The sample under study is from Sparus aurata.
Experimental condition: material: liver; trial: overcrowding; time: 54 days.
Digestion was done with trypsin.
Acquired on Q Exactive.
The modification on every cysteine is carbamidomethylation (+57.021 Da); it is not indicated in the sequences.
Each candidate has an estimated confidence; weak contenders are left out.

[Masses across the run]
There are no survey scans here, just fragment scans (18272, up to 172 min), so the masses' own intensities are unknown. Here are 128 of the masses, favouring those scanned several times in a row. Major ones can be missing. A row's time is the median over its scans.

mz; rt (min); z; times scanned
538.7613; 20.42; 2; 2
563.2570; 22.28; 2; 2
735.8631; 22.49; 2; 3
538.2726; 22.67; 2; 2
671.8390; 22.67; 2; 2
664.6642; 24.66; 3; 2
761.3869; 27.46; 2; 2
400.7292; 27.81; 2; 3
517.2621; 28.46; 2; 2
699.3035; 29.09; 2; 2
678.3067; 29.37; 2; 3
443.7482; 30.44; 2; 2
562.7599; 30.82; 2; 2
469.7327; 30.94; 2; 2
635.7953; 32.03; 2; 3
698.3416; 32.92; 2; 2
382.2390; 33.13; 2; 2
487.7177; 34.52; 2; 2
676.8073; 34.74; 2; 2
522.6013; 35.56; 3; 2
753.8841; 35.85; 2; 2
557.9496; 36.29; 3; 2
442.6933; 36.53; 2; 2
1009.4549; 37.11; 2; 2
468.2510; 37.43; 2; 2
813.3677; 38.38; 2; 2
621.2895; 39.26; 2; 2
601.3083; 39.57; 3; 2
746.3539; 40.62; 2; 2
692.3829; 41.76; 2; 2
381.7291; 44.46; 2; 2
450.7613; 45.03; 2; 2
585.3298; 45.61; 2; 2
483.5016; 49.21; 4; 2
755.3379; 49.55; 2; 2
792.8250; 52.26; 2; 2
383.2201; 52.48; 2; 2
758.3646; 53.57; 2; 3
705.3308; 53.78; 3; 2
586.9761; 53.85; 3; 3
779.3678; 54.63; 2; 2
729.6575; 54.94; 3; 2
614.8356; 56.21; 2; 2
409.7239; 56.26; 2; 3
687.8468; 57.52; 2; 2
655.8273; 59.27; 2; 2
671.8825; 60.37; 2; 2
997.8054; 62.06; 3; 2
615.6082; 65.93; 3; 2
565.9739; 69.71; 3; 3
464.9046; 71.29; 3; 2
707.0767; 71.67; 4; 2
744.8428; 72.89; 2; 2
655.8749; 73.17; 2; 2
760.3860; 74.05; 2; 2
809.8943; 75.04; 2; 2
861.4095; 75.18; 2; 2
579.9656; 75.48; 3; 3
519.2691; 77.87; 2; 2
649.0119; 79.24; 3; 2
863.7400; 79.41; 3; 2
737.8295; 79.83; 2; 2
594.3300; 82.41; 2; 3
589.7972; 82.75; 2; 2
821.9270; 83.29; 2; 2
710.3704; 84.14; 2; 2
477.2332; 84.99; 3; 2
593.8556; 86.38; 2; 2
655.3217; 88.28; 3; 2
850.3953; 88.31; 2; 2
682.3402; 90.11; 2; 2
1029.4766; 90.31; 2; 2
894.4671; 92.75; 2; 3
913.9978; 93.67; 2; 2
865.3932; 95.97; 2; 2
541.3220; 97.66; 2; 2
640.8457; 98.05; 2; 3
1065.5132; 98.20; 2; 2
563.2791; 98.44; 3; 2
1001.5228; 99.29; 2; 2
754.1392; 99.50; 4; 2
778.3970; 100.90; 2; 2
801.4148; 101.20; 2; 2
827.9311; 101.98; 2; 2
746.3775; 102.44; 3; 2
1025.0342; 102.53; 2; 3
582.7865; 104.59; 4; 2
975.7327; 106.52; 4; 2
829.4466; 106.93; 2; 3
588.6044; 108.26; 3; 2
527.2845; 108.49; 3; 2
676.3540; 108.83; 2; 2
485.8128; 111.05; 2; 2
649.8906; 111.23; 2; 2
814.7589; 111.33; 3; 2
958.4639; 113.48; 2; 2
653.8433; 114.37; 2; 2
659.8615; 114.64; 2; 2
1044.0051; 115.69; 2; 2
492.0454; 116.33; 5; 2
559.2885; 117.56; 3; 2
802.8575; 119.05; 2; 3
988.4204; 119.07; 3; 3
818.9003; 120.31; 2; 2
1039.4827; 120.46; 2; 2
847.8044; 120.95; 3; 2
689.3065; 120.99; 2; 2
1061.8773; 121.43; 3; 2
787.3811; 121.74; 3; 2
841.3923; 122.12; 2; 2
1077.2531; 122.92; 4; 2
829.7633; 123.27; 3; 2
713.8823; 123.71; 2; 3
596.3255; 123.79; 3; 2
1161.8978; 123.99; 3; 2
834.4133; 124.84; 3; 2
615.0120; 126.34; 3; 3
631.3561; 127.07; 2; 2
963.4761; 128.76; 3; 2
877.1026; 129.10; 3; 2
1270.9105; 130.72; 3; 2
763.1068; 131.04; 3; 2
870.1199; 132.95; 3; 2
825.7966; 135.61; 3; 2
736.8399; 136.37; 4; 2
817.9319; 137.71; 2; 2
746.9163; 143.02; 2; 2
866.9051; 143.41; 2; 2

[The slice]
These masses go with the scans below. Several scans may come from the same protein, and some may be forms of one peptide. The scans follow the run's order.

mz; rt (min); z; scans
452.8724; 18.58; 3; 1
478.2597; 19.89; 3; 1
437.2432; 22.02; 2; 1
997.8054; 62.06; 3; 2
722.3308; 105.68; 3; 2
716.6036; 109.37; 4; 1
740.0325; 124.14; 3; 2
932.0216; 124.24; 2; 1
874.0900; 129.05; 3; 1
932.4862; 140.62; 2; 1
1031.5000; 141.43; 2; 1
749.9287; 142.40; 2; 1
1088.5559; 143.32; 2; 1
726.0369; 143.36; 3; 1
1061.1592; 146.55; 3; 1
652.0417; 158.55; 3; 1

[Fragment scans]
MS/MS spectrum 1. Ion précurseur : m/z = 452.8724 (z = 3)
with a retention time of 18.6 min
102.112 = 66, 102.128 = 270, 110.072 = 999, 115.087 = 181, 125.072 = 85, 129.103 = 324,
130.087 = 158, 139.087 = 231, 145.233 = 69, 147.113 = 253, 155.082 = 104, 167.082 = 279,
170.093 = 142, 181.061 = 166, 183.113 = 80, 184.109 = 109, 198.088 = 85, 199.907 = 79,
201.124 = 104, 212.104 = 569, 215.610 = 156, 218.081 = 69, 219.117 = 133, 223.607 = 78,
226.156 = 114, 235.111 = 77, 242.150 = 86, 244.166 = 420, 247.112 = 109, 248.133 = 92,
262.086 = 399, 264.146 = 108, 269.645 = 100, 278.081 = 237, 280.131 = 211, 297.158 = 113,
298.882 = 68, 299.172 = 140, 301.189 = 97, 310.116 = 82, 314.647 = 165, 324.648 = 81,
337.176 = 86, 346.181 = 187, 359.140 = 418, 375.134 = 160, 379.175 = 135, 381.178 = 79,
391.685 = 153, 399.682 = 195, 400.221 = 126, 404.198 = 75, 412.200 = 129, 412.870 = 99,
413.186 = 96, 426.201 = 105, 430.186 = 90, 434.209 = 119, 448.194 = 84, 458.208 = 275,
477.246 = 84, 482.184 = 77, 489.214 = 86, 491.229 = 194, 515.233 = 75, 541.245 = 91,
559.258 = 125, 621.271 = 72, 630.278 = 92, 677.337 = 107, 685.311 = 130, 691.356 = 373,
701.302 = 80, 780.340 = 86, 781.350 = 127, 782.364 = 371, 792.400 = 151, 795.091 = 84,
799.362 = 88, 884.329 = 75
Assigned peaks: none
Candidate sequences: none found

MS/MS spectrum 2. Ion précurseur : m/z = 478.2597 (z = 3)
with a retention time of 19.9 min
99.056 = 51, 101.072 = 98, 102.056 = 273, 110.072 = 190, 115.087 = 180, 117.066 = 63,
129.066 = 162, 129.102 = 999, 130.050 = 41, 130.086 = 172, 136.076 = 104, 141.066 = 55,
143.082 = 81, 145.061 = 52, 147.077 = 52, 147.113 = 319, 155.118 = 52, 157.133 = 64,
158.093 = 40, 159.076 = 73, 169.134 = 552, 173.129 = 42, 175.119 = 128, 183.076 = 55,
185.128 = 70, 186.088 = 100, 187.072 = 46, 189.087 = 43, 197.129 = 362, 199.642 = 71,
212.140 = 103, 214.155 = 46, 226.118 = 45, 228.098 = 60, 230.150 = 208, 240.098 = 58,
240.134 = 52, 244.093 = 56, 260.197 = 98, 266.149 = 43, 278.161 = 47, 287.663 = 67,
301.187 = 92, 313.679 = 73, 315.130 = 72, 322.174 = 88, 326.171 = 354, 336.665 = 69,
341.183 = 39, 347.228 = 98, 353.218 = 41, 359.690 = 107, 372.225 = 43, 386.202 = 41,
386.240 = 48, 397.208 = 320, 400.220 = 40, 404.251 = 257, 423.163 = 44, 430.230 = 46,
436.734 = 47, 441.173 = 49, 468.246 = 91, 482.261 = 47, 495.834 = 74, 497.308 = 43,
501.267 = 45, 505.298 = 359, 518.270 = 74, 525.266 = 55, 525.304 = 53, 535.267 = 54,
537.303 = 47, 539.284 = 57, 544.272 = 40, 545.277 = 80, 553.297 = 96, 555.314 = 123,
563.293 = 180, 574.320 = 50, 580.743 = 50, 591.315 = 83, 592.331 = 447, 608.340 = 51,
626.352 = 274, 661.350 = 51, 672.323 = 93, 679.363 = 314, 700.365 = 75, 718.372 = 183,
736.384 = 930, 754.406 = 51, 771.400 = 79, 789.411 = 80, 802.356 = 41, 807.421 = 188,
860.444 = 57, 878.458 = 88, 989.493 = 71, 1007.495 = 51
Assigned peaks: 147.11 y1 +K | 260.20 y2 +I | 347.23 y3 +S | 404.25 y4 +G | 505.30 y5 +T | 592.33 y6 +S | 679.36 y7 +S | 736.38 y8 +G | 807.42 y9 +A | 878.46 y10 +A | 1007.50 y11 +E | 230.15 b2 +TK | 555.31 b5 +PVE | 278.16 b5^2 | 626.35 b6 +A | 313.68 b6^2 | 754.41 b8 +AG | 129.10 y1-18 | 130.09 y1-17 | 386.24 y4-18 | 574.32 y6-18 | 287.66 y6-18^2 | 661.35 y7-18 | 718.37 y8-18 | 359.69 y8-18^2 | 789.41 y9-18 | 860.44 y10-18 | 989.49 y11-18 | 545.28 y12-17^2 | 212.14 b2-18 | 537.30 b5-18 | 608.34 b6-18 | 535.27 b12-17^2 | 101.07 internal AG-28 | 115.09 internal AA-28 | 117.07 internal GS-28 | 129.07 internal AG | 141.07 internal TG-18 | 143.08 internal AA | 145.06 internal GS | 159.08 internal TG | 169.13 internal PV-28 | 189.09 internal ST | 197.13 internal PV | 326.17 internal PVE | 397.21 internal PVEA | 468.25 internal PVEAA | 525.27 internal PVEAAG | 102.06 imm(E)
Candidate sequences:
1) TKPVEAAGSSTGSIK (99%)
Protein: Cortactin (CTTN, A0A671XRS5)

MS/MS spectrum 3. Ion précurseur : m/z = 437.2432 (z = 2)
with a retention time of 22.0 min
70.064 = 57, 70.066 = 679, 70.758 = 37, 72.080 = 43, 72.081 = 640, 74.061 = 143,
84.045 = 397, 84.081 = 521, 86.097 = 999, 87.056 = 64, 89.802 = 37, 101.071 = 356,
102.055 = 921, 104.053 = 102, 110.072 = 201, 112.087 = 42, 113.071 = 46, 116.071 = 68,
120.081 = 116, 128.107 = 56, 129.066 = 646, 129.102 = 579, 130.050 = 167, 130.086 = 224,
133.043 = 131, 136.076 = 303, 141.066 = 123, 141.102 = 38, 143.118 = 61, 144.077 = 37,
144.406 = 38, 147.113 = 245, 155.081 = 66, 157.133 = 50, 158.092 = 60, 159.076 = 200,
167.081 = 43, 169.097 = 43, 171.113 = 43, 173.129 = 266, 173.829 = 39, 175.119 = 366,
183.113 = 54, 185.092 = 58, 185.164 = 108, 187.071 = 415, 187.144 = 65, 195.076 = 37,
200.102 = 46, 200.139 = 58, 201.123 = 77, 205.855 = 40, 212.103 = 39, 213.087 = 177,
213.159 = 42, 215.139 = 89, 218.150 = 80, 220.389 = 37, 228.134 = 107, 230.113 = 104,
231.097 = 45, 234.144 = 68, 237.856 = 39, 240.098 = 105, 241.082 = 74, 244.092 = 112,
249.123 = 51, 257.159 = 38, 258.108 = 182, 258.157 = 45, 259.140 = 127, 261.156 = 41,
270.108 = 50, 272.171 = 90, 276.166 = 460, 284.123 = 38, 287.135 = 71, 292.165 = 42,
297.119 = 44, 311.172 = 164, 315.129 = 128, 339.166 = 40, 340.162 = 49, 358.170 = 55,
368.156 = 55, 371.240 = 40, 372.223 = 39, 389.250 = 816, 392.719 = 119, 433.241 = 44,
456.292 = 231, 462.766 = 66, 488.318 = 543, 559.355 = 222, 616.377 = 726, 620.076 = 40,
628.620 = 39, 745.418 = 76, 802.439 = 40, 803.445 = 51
Assigned peaks: 175.12 y1 +R | 276.17 y2 +T | 389.25 y3 +I | 488.32 y4 +V | 559.36 y5 +A | 616.38 y6 +G | 745.42 y7 +E | 802.44 y8 +G | 129.07 b2 +AG | 258.11 b3 +E | 315.13 b4 +G | 158.09 y1-17 | 258.16 y2-18 | 259.14 y2-17 | 371.24 y3-18 | 372.22 y3-17 | 392.72 y8-18^2 | 240.10 b3-18 | 297.12 b4-18 | 368.16 b5-18 | 101.07 a2 | 230.11 a3 | 287.14 a4 | 143.12 internal AV-28 | 159.08 internal GE-28 | 171.11 internal AV | 185.16 internal VI-28 | 187.07 internal GE | 187.14 internal IT-28 | 213.16 internal VI | 215.14 internal IT | 228.13 internal GAV | 244.09 internal GEG | 72.08 imm(V) | 74.06 imm(T) | 84.05 imm(E-18) | 86.10 imm(L/I) | 102.06 imm(E) | 112.09 imm(R-17)
Candidate sequences:
1) AGEGAVITR (99%)
Protein: N-acylethanolamine-hydrolyzing acid amidase (LOC115582598, A0A671X4U9)

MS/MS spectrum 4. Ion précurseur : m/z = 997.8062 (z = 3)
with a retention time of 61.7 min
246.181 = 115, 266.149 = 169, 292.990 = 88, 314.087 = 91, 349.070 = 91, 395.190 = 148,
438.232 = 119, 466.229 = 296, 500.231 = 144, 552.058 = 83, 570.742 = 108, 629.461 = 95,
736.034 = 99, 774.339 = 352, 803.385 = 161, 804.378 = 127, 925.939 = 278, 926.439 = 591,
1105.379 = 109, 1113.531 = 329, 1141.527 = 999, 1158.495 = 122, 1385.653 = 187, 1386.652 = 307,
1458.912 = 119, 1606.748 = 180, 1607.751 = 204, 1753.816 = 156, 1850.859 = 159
Assigned peaks: 246.18 y2 +VK | 803.39 y8 | 1385.65 y13 | 1753.82 y17 | 1850.86 y18 +P | 925.94 y18^2 | 774.34 b6 | 500.23 b8^2 +PQ | 1141.53 b10 +AA | 1606.75 b15 | 1158.50 y11-17 | 1113.53 a10 | 266.15 internal APP | 395.19 internal PPAE | 466.23 internal PPAEA | 926.44 y18^2 13C | 1386.65 y13 13C | 1607.75 b15 13C
Candidate sequences:
1) FPEREDPQAAPPAEAPIQEN[+0.9840]GEANGEVK (75%)
2) FPEREDPQAAPPAEAPIQENGEAN[+0.9840]GEVK (10%)
Same sequence; the site is what is uncertain.
Protein: Vigilin (HDLBP, A0A671VJ82)

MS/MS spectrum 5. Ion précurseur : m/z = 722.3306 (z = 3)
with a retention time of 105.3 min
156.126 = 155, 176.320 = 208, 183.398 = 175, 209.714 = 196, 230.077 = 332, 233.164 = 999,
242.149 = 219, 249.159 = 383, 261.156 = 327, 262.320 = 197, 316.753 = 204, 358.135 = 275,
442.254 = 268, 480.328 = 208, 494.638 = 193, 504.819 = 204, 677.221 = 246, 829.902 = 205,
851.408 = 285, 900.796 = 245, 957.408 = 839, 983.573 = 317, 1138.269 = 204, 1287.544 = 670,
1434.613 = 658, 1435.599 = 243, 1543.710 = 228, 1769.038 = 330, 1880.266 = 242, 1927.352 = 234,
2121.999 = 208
Assigned peaks: 957.41 y8 | 1287.54 y11 +GIC | 1434.61 y12 +F | 261.16 b2 +FI | 233.16 a2 | 358.14 internal QDN
Candidate sequences:
1) FIQDNIFGICPHMTDDNK (60%)
2) another sequence or form (40%)
Protein: Protein disulfide-isomerase (PDIA3, A0A671XUZ4), if the peptide is right

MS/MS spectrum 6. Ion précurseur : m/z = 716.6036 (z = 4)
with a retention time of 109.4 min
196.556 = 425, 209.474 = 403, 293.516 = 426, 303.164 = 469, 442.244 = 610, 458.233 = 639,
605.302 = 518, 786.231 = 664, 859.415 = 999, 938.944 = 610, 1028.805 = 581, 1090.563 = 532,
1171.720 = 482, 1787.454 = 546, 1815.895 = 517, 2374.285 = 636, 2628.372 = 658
Assigned peaks: 859.42 y8 | 458.23 b4 | 605.30 b5 +F | 1090.56 b9
Candidate sequences:
1) SRVDFLQLMIDSQNNKDPSGVEQDK (60%)
2) another sequence or form (40%)
Protein: Cytochrome P450 3A (LOC115579252, A0A671TVE8), if the peptide is right

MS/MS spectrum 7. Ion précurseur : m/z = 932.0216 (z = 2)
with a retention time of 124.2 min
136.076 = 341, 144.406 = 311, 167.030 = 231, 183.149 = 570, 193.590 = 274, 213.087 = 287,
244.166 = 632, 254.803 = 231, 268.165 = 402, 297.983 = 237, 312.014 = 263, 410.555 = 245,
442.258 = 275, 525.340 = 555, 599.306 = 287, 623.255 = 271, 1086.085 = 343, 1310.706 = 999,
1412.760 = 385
Assigned peaks: 244.17 y2 +PK | 525.34 y5 +PAL | 1310.71 y12 | 268.17 b3 +IGP
Candidate sequences:
1) IGPIATPDFIQNAPALPK (60%)
2) another sequence or form (40%)
Protein: Acetyl-coenzyme A synthetase (acss2l, A0A671VUH3), if the peptide is right

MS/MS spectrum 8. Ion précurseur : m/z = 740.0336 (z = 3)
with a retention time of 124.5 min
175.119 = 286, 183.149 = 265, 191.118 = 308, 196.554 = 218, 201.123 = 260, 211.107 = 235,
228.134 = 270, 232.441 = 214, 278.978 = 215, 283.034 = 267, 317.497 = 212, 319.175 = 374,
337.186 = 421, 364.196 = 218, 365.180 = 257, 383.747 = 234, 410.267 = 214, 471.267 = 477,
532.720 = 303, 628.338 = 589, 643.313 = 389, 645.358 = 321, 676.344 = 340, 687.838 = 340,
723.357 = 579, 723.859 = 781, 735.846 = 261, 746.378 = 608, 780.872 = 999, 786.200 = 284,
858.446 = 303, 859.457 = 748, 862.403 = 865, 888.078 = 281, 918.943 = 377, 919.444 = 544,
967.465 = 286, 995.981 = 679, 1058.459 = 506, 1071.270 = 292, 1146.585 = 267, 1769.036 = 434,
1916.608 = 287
Assigned peaks: 175.12 y1 +R | 645.36 y4 +QWR | 687.84 y11^2 | 723.36 y12^2 +A | 780.87 y13^2 +D | 862.40 y14^2 +Y | 918.94 y15^2 +L | 967.47 y16^2 +P | 995.98 y17^2 +G | 228.13 b2 +LN | 1058.46 y8-17 | 211.11 b2-17 | 364.20 b4-18 | 365.18 b4-17 | 201.12 internal SI | 723.86 y12^2 13C | 919.44 y15^2 13C
Candidate sequences:
1) LNGPLYDAVSIAEDDQWRR (99%)
Protein: Cytochrome P450 3A (LOC115579252, A0A671TVE8)

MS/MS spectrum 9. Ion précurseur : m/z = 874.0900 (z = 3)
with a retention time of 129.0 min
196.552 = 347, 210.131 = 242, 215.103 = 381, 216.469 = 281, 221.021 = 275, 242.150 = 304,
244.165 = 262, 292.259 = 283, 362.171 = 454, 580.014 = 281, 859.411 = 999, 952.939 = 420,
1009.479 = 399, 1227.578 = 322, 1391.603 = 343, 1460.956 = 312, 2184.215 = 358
Assigned peaks: 859.41 y8 | 952.94 y17^2 | 1009.48 y18^2 +L | 215.10 b2 +VD | 362.17 b3 +F | 242.15 internal LQ
Candidate sequences:
1) VDFLQLMIDSQNNKDPSGVEQDK (60%)
2) another sequence or form (40%)
Protein: Cytochrome P450 3A (LOC115579252, A0A671TVE8), if the peptide is right

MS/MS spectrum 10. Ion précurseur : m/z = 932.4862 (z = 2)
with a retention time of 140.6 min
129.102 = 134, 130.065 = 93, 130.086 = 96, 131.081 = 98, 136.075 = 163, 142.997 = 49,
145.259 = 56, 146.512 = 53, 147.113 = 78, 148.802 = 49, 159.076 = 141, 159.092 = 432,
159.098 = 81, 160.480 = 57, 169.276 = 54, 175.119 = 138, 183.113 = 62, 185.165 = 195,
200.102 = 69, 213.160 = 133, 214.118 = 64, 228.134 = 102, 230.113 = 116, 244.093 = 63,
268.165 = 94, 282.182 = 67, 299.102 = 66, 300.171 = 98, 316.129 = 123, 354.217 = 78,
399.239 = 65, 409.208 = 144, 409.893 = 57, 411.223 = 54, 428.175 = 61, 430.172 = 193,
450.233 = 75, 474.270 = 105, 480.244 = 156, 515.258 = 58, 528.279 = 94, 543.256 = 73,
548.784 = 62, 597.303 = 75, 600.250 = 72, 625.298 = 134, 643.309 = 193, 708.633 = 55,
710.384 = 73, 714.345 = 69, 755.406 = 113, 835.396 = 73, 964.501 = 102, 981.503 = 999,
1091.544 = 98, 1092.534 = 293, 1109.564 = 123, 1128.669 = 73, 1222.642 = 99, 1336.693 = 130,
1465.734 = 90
Assigned peaks: 147.11 y1 +K | 409.21 y3 +FD | 480.24 y4 +A | 643.31 y5 +Y | 714.35 y6 +A | 981.50 y9 +PGL | 1109.56 y10 +Q | 1222.64 y11 +I | 1336.69 y12 +N | 1465.73 y13 +E | 213.16 b2 +VL | 399.24 b3 +W | 528.28 b4 +E | 755.41 b6 +NI | 129.10 y1-18 | 130.09 y1-17 | 1091.54 y10-18 | 1092.53 y10-17 | 625.30 b5-17 | 185.17 a2 | 228.13 internal NI | 244.09 internal EN | 268.17 internal PGL | 300.17 internal LW | 316.13 internal WE | 430.17 internal WEN | 543.26 internal LWEN | 136.08 imm(Y) | 159.09 imm(W)
Candidate sequences:
1) VLWENIQPGLAYAFDK (99%)
Protein: Metalloendopeptidase (LOC115586108, A0A671XG91)

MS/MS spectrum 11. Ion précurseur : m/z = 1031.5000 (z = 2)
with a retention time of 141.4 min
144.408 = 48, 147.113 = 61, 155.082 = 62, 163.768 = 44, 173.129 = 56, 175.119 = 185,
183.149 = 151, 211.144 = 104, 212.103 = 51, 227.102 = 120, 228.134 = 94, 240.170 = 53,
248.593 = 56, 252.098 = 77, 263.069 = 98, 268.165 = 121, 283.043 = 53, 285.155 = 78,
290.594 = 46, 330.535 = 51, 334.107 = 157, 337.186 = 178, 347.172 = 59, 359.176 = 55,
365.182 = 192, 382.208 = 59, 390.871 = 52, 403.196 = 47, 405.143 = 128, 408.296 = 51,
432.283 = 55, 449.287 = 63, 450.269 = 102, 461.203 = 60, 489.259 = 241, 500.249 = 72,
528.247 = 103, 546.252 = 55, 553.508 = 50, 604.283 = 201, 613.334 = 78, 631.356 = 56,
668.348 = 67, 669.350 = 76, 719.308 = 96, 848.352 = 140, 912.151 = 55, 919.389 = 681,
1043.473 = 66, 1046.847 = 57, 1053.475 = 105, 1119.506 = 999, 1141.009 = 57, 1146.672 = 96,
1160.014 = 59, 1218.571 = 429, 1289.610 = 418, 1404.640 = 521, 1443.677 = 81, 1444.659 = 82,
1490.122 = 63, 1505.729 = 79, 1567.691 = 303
Compared with scan 8, the neutral mass is about 156.09 Da lighter. The peaks in common include scan 8's b2 and y1. Shifted by that mass: that scan's y4 to 489.26 (y3 here).
Assigned peaks: 175.12 y1 +R | 489.26 y3 +QW | 604.28 y4 +D | 719.31 y5 +D | 848.35 y6 +E | 919.39 y7 +A | 1119.51 y9 +SI | 1218.57 y10 +V | 1289.61 y11 +A | 1404.64 y12 +D | 1567.69 y13 +Y | 228.13 b2 +LN | 285.16 b3 +G | 382.21 b4 +P | 365.18 b4-17 | 155.08 internal GP | 183.15 internal PL-28 | 211.14 internal PL | 268.17 internal GPL
Candidate sequences:
1) LNGPLYDAVSIAEDDQWR (99%)
Protein: Cytochrome P450 3A (LOC115579252, A0A671TVE8)

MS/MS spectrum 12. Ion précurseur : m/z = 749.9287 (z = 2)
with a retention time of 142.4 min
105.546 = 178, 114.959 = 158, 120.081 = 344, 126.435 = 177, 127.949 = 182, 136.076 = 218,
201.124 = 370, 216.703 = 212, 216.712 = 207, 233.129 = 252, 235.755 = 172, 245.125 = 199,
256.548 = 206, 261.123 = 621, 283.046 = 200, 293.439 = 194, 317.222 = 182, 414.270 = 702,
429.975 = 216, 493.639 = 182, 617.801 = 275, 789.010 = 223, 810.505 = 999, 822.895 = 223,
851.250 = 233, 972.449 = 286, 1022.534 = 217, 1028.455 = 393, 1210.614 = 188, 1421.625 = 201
Assigned peaks: 317.22 y3 +GLK | 414.27 y4 +P | 810.51 y8 | 201.12 a2 | 136.08 imm(Y)
Candidate sequences:
1) DLSPYLPSVIPGLK (60%)
2) another sequence or form (40%)
Protein: GCN1 activator of EIF2AK4 (GCN1, A0A671VNW3), if the peptide is right

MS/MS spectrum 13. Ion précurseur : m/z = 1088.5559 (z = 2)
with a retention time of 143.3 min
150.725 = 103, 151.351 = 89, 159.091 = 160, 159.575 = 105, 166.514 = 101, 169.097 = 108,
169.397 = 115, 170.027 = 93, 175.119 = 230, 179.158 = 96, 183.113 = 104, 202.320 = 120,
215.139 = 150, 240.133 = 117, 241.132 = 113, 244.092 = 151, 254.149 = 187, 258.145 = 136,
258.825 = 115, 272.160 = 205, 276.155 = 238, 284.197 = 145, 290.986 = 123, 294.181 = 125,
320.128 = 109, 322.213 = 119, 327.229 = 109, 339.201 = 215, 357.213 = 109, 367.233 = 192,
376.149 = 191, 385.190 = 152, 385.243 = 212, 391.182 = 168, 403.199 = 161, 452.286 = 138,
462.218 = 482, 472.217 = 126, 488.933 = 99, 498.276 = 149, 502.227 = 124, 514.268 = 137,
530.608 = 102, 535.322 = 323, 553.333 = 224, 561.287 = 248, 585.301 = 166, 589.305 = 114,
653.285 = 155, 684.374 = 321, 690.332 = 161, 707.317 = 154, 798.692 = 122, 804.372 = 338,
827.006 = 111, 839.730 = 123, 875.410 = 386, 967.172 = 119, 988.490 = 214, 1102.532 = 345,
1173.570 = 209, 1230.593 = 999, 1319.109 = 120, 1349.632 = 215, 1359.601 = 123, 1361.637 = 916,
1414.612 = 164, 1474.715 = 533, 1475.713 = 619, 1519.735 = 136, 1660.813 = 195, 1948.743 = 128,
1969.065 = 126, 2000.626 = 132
Assigned peaks: 276.16 y2 +EK | 391.18 y3 +D | 462.22 y4 +A | 561.29 y5 +V | 690.33 y6 +E | 804.37 y7 +N | 875.41 y8 +A | 988.49 y9 +I | 1102.53 y10 +N | 1173.57 y11 +A | 1230.59 y12 +G | 1361.64 y13 +M | 1474.72 y14 +L | 1660.81 y16 +SV | 284.20 b3 +LGI | 385.24 b4 +T | 258.15 y2-18 | 367.23 b4-18 | 498.28 b5-18 | 585.30 b6-18 | 684.37 b7-18 | 215.14 internal IT | 244.09 internal NE | 254.15 internal GIT-18 | 272.16 internal GIT | 320.13 internal TMS | 403.20 internal GITM | 1475.71 y14 13C
Candidate sequences:
1) LGITMSVLMGANIANEVADEK (99%)
Protein: Glycerol-3-phosphate dehydrogenase [NAD(+)] (GPD1, A0A671W6R1)

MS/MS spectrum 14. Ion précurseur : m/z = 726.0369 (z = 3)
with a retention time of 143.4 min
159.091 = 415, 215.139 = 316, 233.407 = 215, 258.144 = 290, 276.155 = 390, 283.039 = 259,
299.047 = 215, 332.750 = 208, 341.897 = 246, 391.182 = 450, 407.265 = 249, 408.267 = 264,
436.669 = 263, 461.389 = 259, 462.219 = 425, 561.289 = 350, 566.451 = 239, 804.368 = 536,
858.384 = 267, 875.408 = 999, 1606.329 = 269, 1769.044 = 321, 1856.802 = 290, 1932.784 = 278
Same neutral mass as scan 13, at another charge and at about the same time. Recurring here: scan 13's y2, y3, y4, y5, y7 and y8.
Assigned peaks: 276.16 y2 +EK | 391.18 y3 +D | 462.22 y4 +A | 561.29 y5 +V | 804.37 y7 +NE | 875.41 y8 +A | 258.14 y2-18 | 858.38 y8-17 | 215.14 internal IT
Candidate sequences:
1) LGITMSVLMGANIANEVADEK (90%)
Protein: Glycerol-3-phosphate dehydrogenase [NAD(+)] (GPD1, A0A671W6R1)

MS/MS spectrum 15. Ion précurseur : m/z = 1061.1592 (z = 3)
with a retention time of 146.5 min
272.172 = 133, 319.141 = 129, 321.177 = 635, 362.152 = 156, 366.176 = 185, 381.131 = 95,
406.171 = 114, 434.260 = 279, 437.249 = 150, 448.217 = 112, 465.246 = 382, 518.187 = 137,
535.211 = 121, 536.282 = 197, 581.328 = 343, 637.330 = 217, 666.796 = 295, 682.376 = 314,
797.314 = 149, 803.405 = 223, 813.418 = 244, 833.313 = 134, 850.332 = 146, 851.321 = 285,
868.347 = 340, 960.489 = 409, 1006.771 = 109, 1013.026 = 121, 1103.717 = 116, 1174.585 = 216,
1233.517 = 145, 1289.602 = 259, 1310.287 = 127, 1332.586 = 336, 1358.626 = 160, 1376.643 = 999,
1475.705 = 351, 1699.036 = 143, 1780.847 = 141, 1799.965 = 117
Assigned peaks: 321.18 y3 +SSK | 434.26 y4 +I | 581.33 y5 +F | 682.38 y6 +T | 813.42 y7 +M | 960.49 y8 +F | 1174.59 y10 +DV | 1289.60 y11 +D | 1376.64 y12 +S | 1475.71 y13 +V | 319.14 b3 +FGN | 406.17 b4 +S | 535.21 b5 +E | 797.31 b7 +FD | 868.35 b8 +A | 1233.52 b12 | 1332.59 b13 +V | 1358.63 y12-18 | 518.19 b5-17 | 850.33 b8-18 | 851.32 b8-17 | 366.18 internal PGPN | 465.25 internal PGPNV | 536.28 internal PGPNVA
Candidate sequences:
1) FGNSEFDAPGPNVATTTVSDDVFMTFISSK (99%)
Protein: Eukaryotic translation initiation factor 3 subunit G (EIF3G, A0A671WZM3)

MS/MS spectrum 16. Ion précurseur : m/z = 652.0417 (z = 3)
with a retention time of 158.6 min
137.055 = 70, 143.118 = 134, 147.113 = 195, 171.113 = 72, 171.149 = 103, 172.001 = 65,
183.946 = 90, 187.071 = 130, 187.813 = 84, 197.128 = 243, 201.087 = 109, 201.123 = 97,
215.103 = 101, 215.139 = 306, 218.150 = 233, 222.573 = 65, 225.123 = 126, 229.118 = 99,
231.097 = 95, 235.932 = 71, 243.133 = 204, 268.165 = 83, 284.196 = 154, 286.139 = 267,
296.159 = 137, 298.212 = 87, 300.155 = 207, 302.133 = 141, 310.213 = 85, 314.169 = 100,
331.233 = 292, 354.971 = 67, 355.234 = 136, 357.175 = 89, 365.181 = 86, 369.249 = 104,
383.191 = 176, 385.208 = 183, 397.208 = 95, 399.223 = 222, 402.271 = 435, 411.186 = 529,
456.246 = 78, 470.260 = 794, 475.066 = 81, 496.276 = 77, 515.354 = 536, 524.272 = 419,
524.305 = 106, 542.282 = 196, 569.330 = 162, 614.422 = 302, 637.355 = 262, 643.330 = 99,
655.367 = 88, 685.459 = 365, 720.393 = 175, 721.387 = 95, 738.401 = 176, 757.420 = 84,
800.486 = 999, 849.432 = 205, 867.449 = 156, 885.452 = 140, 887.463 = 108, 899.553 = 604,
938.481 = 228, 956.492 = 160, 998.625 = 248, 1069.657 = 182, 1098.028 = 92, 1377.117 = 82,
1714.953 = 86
Assigned peaks: 147.11 y1 +K | 218.15 y2 +A | 331.23 y3 +I | 402.27 y4 +A | 515.35 y5 +L | 614.42 y6 +V | 685.46 y7 +A | 800.49 y8 +D | 899.55 y9 +V | 998.63 y10 +V | 1069.66 y11 +A | 243.13 b2 +EL | 314.17 b3 +A | 542.28 b5 +DL | 655.37 b6 +L | 885.45 b8 +TE | 956.49 b9 +A | 201.12 y2-17 | 225.12 b2-18 | 296.16 b3-18 | 411.19 b4-18 | 524.27 b5-18 | 637.36 b6-18 | 738.40 b7-18 | 867.45 b8-18 | 938.48 b9-18 | 215.14 a2 | 143.12 internal AV-28 | 171.11 internal AV | 187.07 internal AD | 201.09 internal EA | 215.10 internal VD | 229.12 internal DL | 231.10 internal TE | 284.20 internal AVL | 286.14 internal VDA | 298.21 internal LAI | 300.16 internal LAD | 302.13 internal TEA | 355.23 internal AVLA | 369.25 internal LAIA | 385.21 internal AVVD | 399.22 internal EAVV
Candidate sequences:
1) ELADLLTEAVVDAVLAIAK (99%)
Protein: Chaperonin containing TCP1, subunit 6A (zeta 1) (CCT6B, A0A671X5C7)

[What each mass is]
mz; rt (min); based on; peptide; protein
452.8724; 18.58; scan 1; no label; -
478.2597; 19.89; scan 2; TKPVEAAGSSTGSIK; CTTN
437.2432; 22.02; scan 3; AGEGAVITR; N-acylethanolamine-hydrolyzing acid amidase (A0A671X4U9)
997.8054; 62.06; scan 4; FPEREDPQAAPPAEAPIQEN[+0.9840]GEANGEVK (site uncertain); HDLBP
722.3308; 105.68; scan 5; FIQDNIFGICPHMTDDNK (uncertain); PDIA3, if the peptide is right
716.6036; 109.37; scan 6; SRVDFLQLMIDSQNNKDPSGVEQDK (uncertain); Cytochrome P450 3A (A0A671TVE8), if the peptide is right
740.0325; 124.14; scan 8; LNGPLYDAVSIAEDDQWRR; Cytochrome P450 3A (A0A671TVE8)
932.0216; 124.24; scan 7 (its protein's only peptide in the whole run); IGPIATPDFIQNAPALPK (uncertain); acss2l, if the peptide is right (rests on one peptide)
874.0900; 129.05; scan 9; VDFLQLMIDSQNNKDPSGVEQDK (uncertain); Cytochrome P450 3A (A0A671TVE8), if the peptide is right
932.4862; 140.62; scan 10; VLWENIQPGLAYAFDK; Metalloendopeptidase (A0A671XG91)
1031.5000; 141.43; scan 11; LNGPLYDAVSIAEDDQWR; Cytochrome P450 3A (A0A671TVE8)
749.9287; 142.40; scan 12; DLSPYLPSVIPGLK (uncertain); GCN1, if the peptide is right
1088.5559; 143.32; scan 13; LGITMSVLMGANIANEVADEK; GPD1
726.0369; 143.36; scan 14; LGITMSVLMGANIANEVADEK; GPD1
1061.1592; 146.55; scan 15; FGNSEFDAPGPNVATTTVSDDVFMTFISSK; EIF3G
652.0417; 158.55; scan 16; ELADLLTEAVVDAVLAIAK; CCT6B

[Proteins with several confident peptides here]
- Scans 8 and 11: 2 peptides of Cytochrome P450 3A (LOC115579252, A0A671TVE8). These scans cover residues 110-128 of its 512 residues. Scans 6 and 9 may belong here too.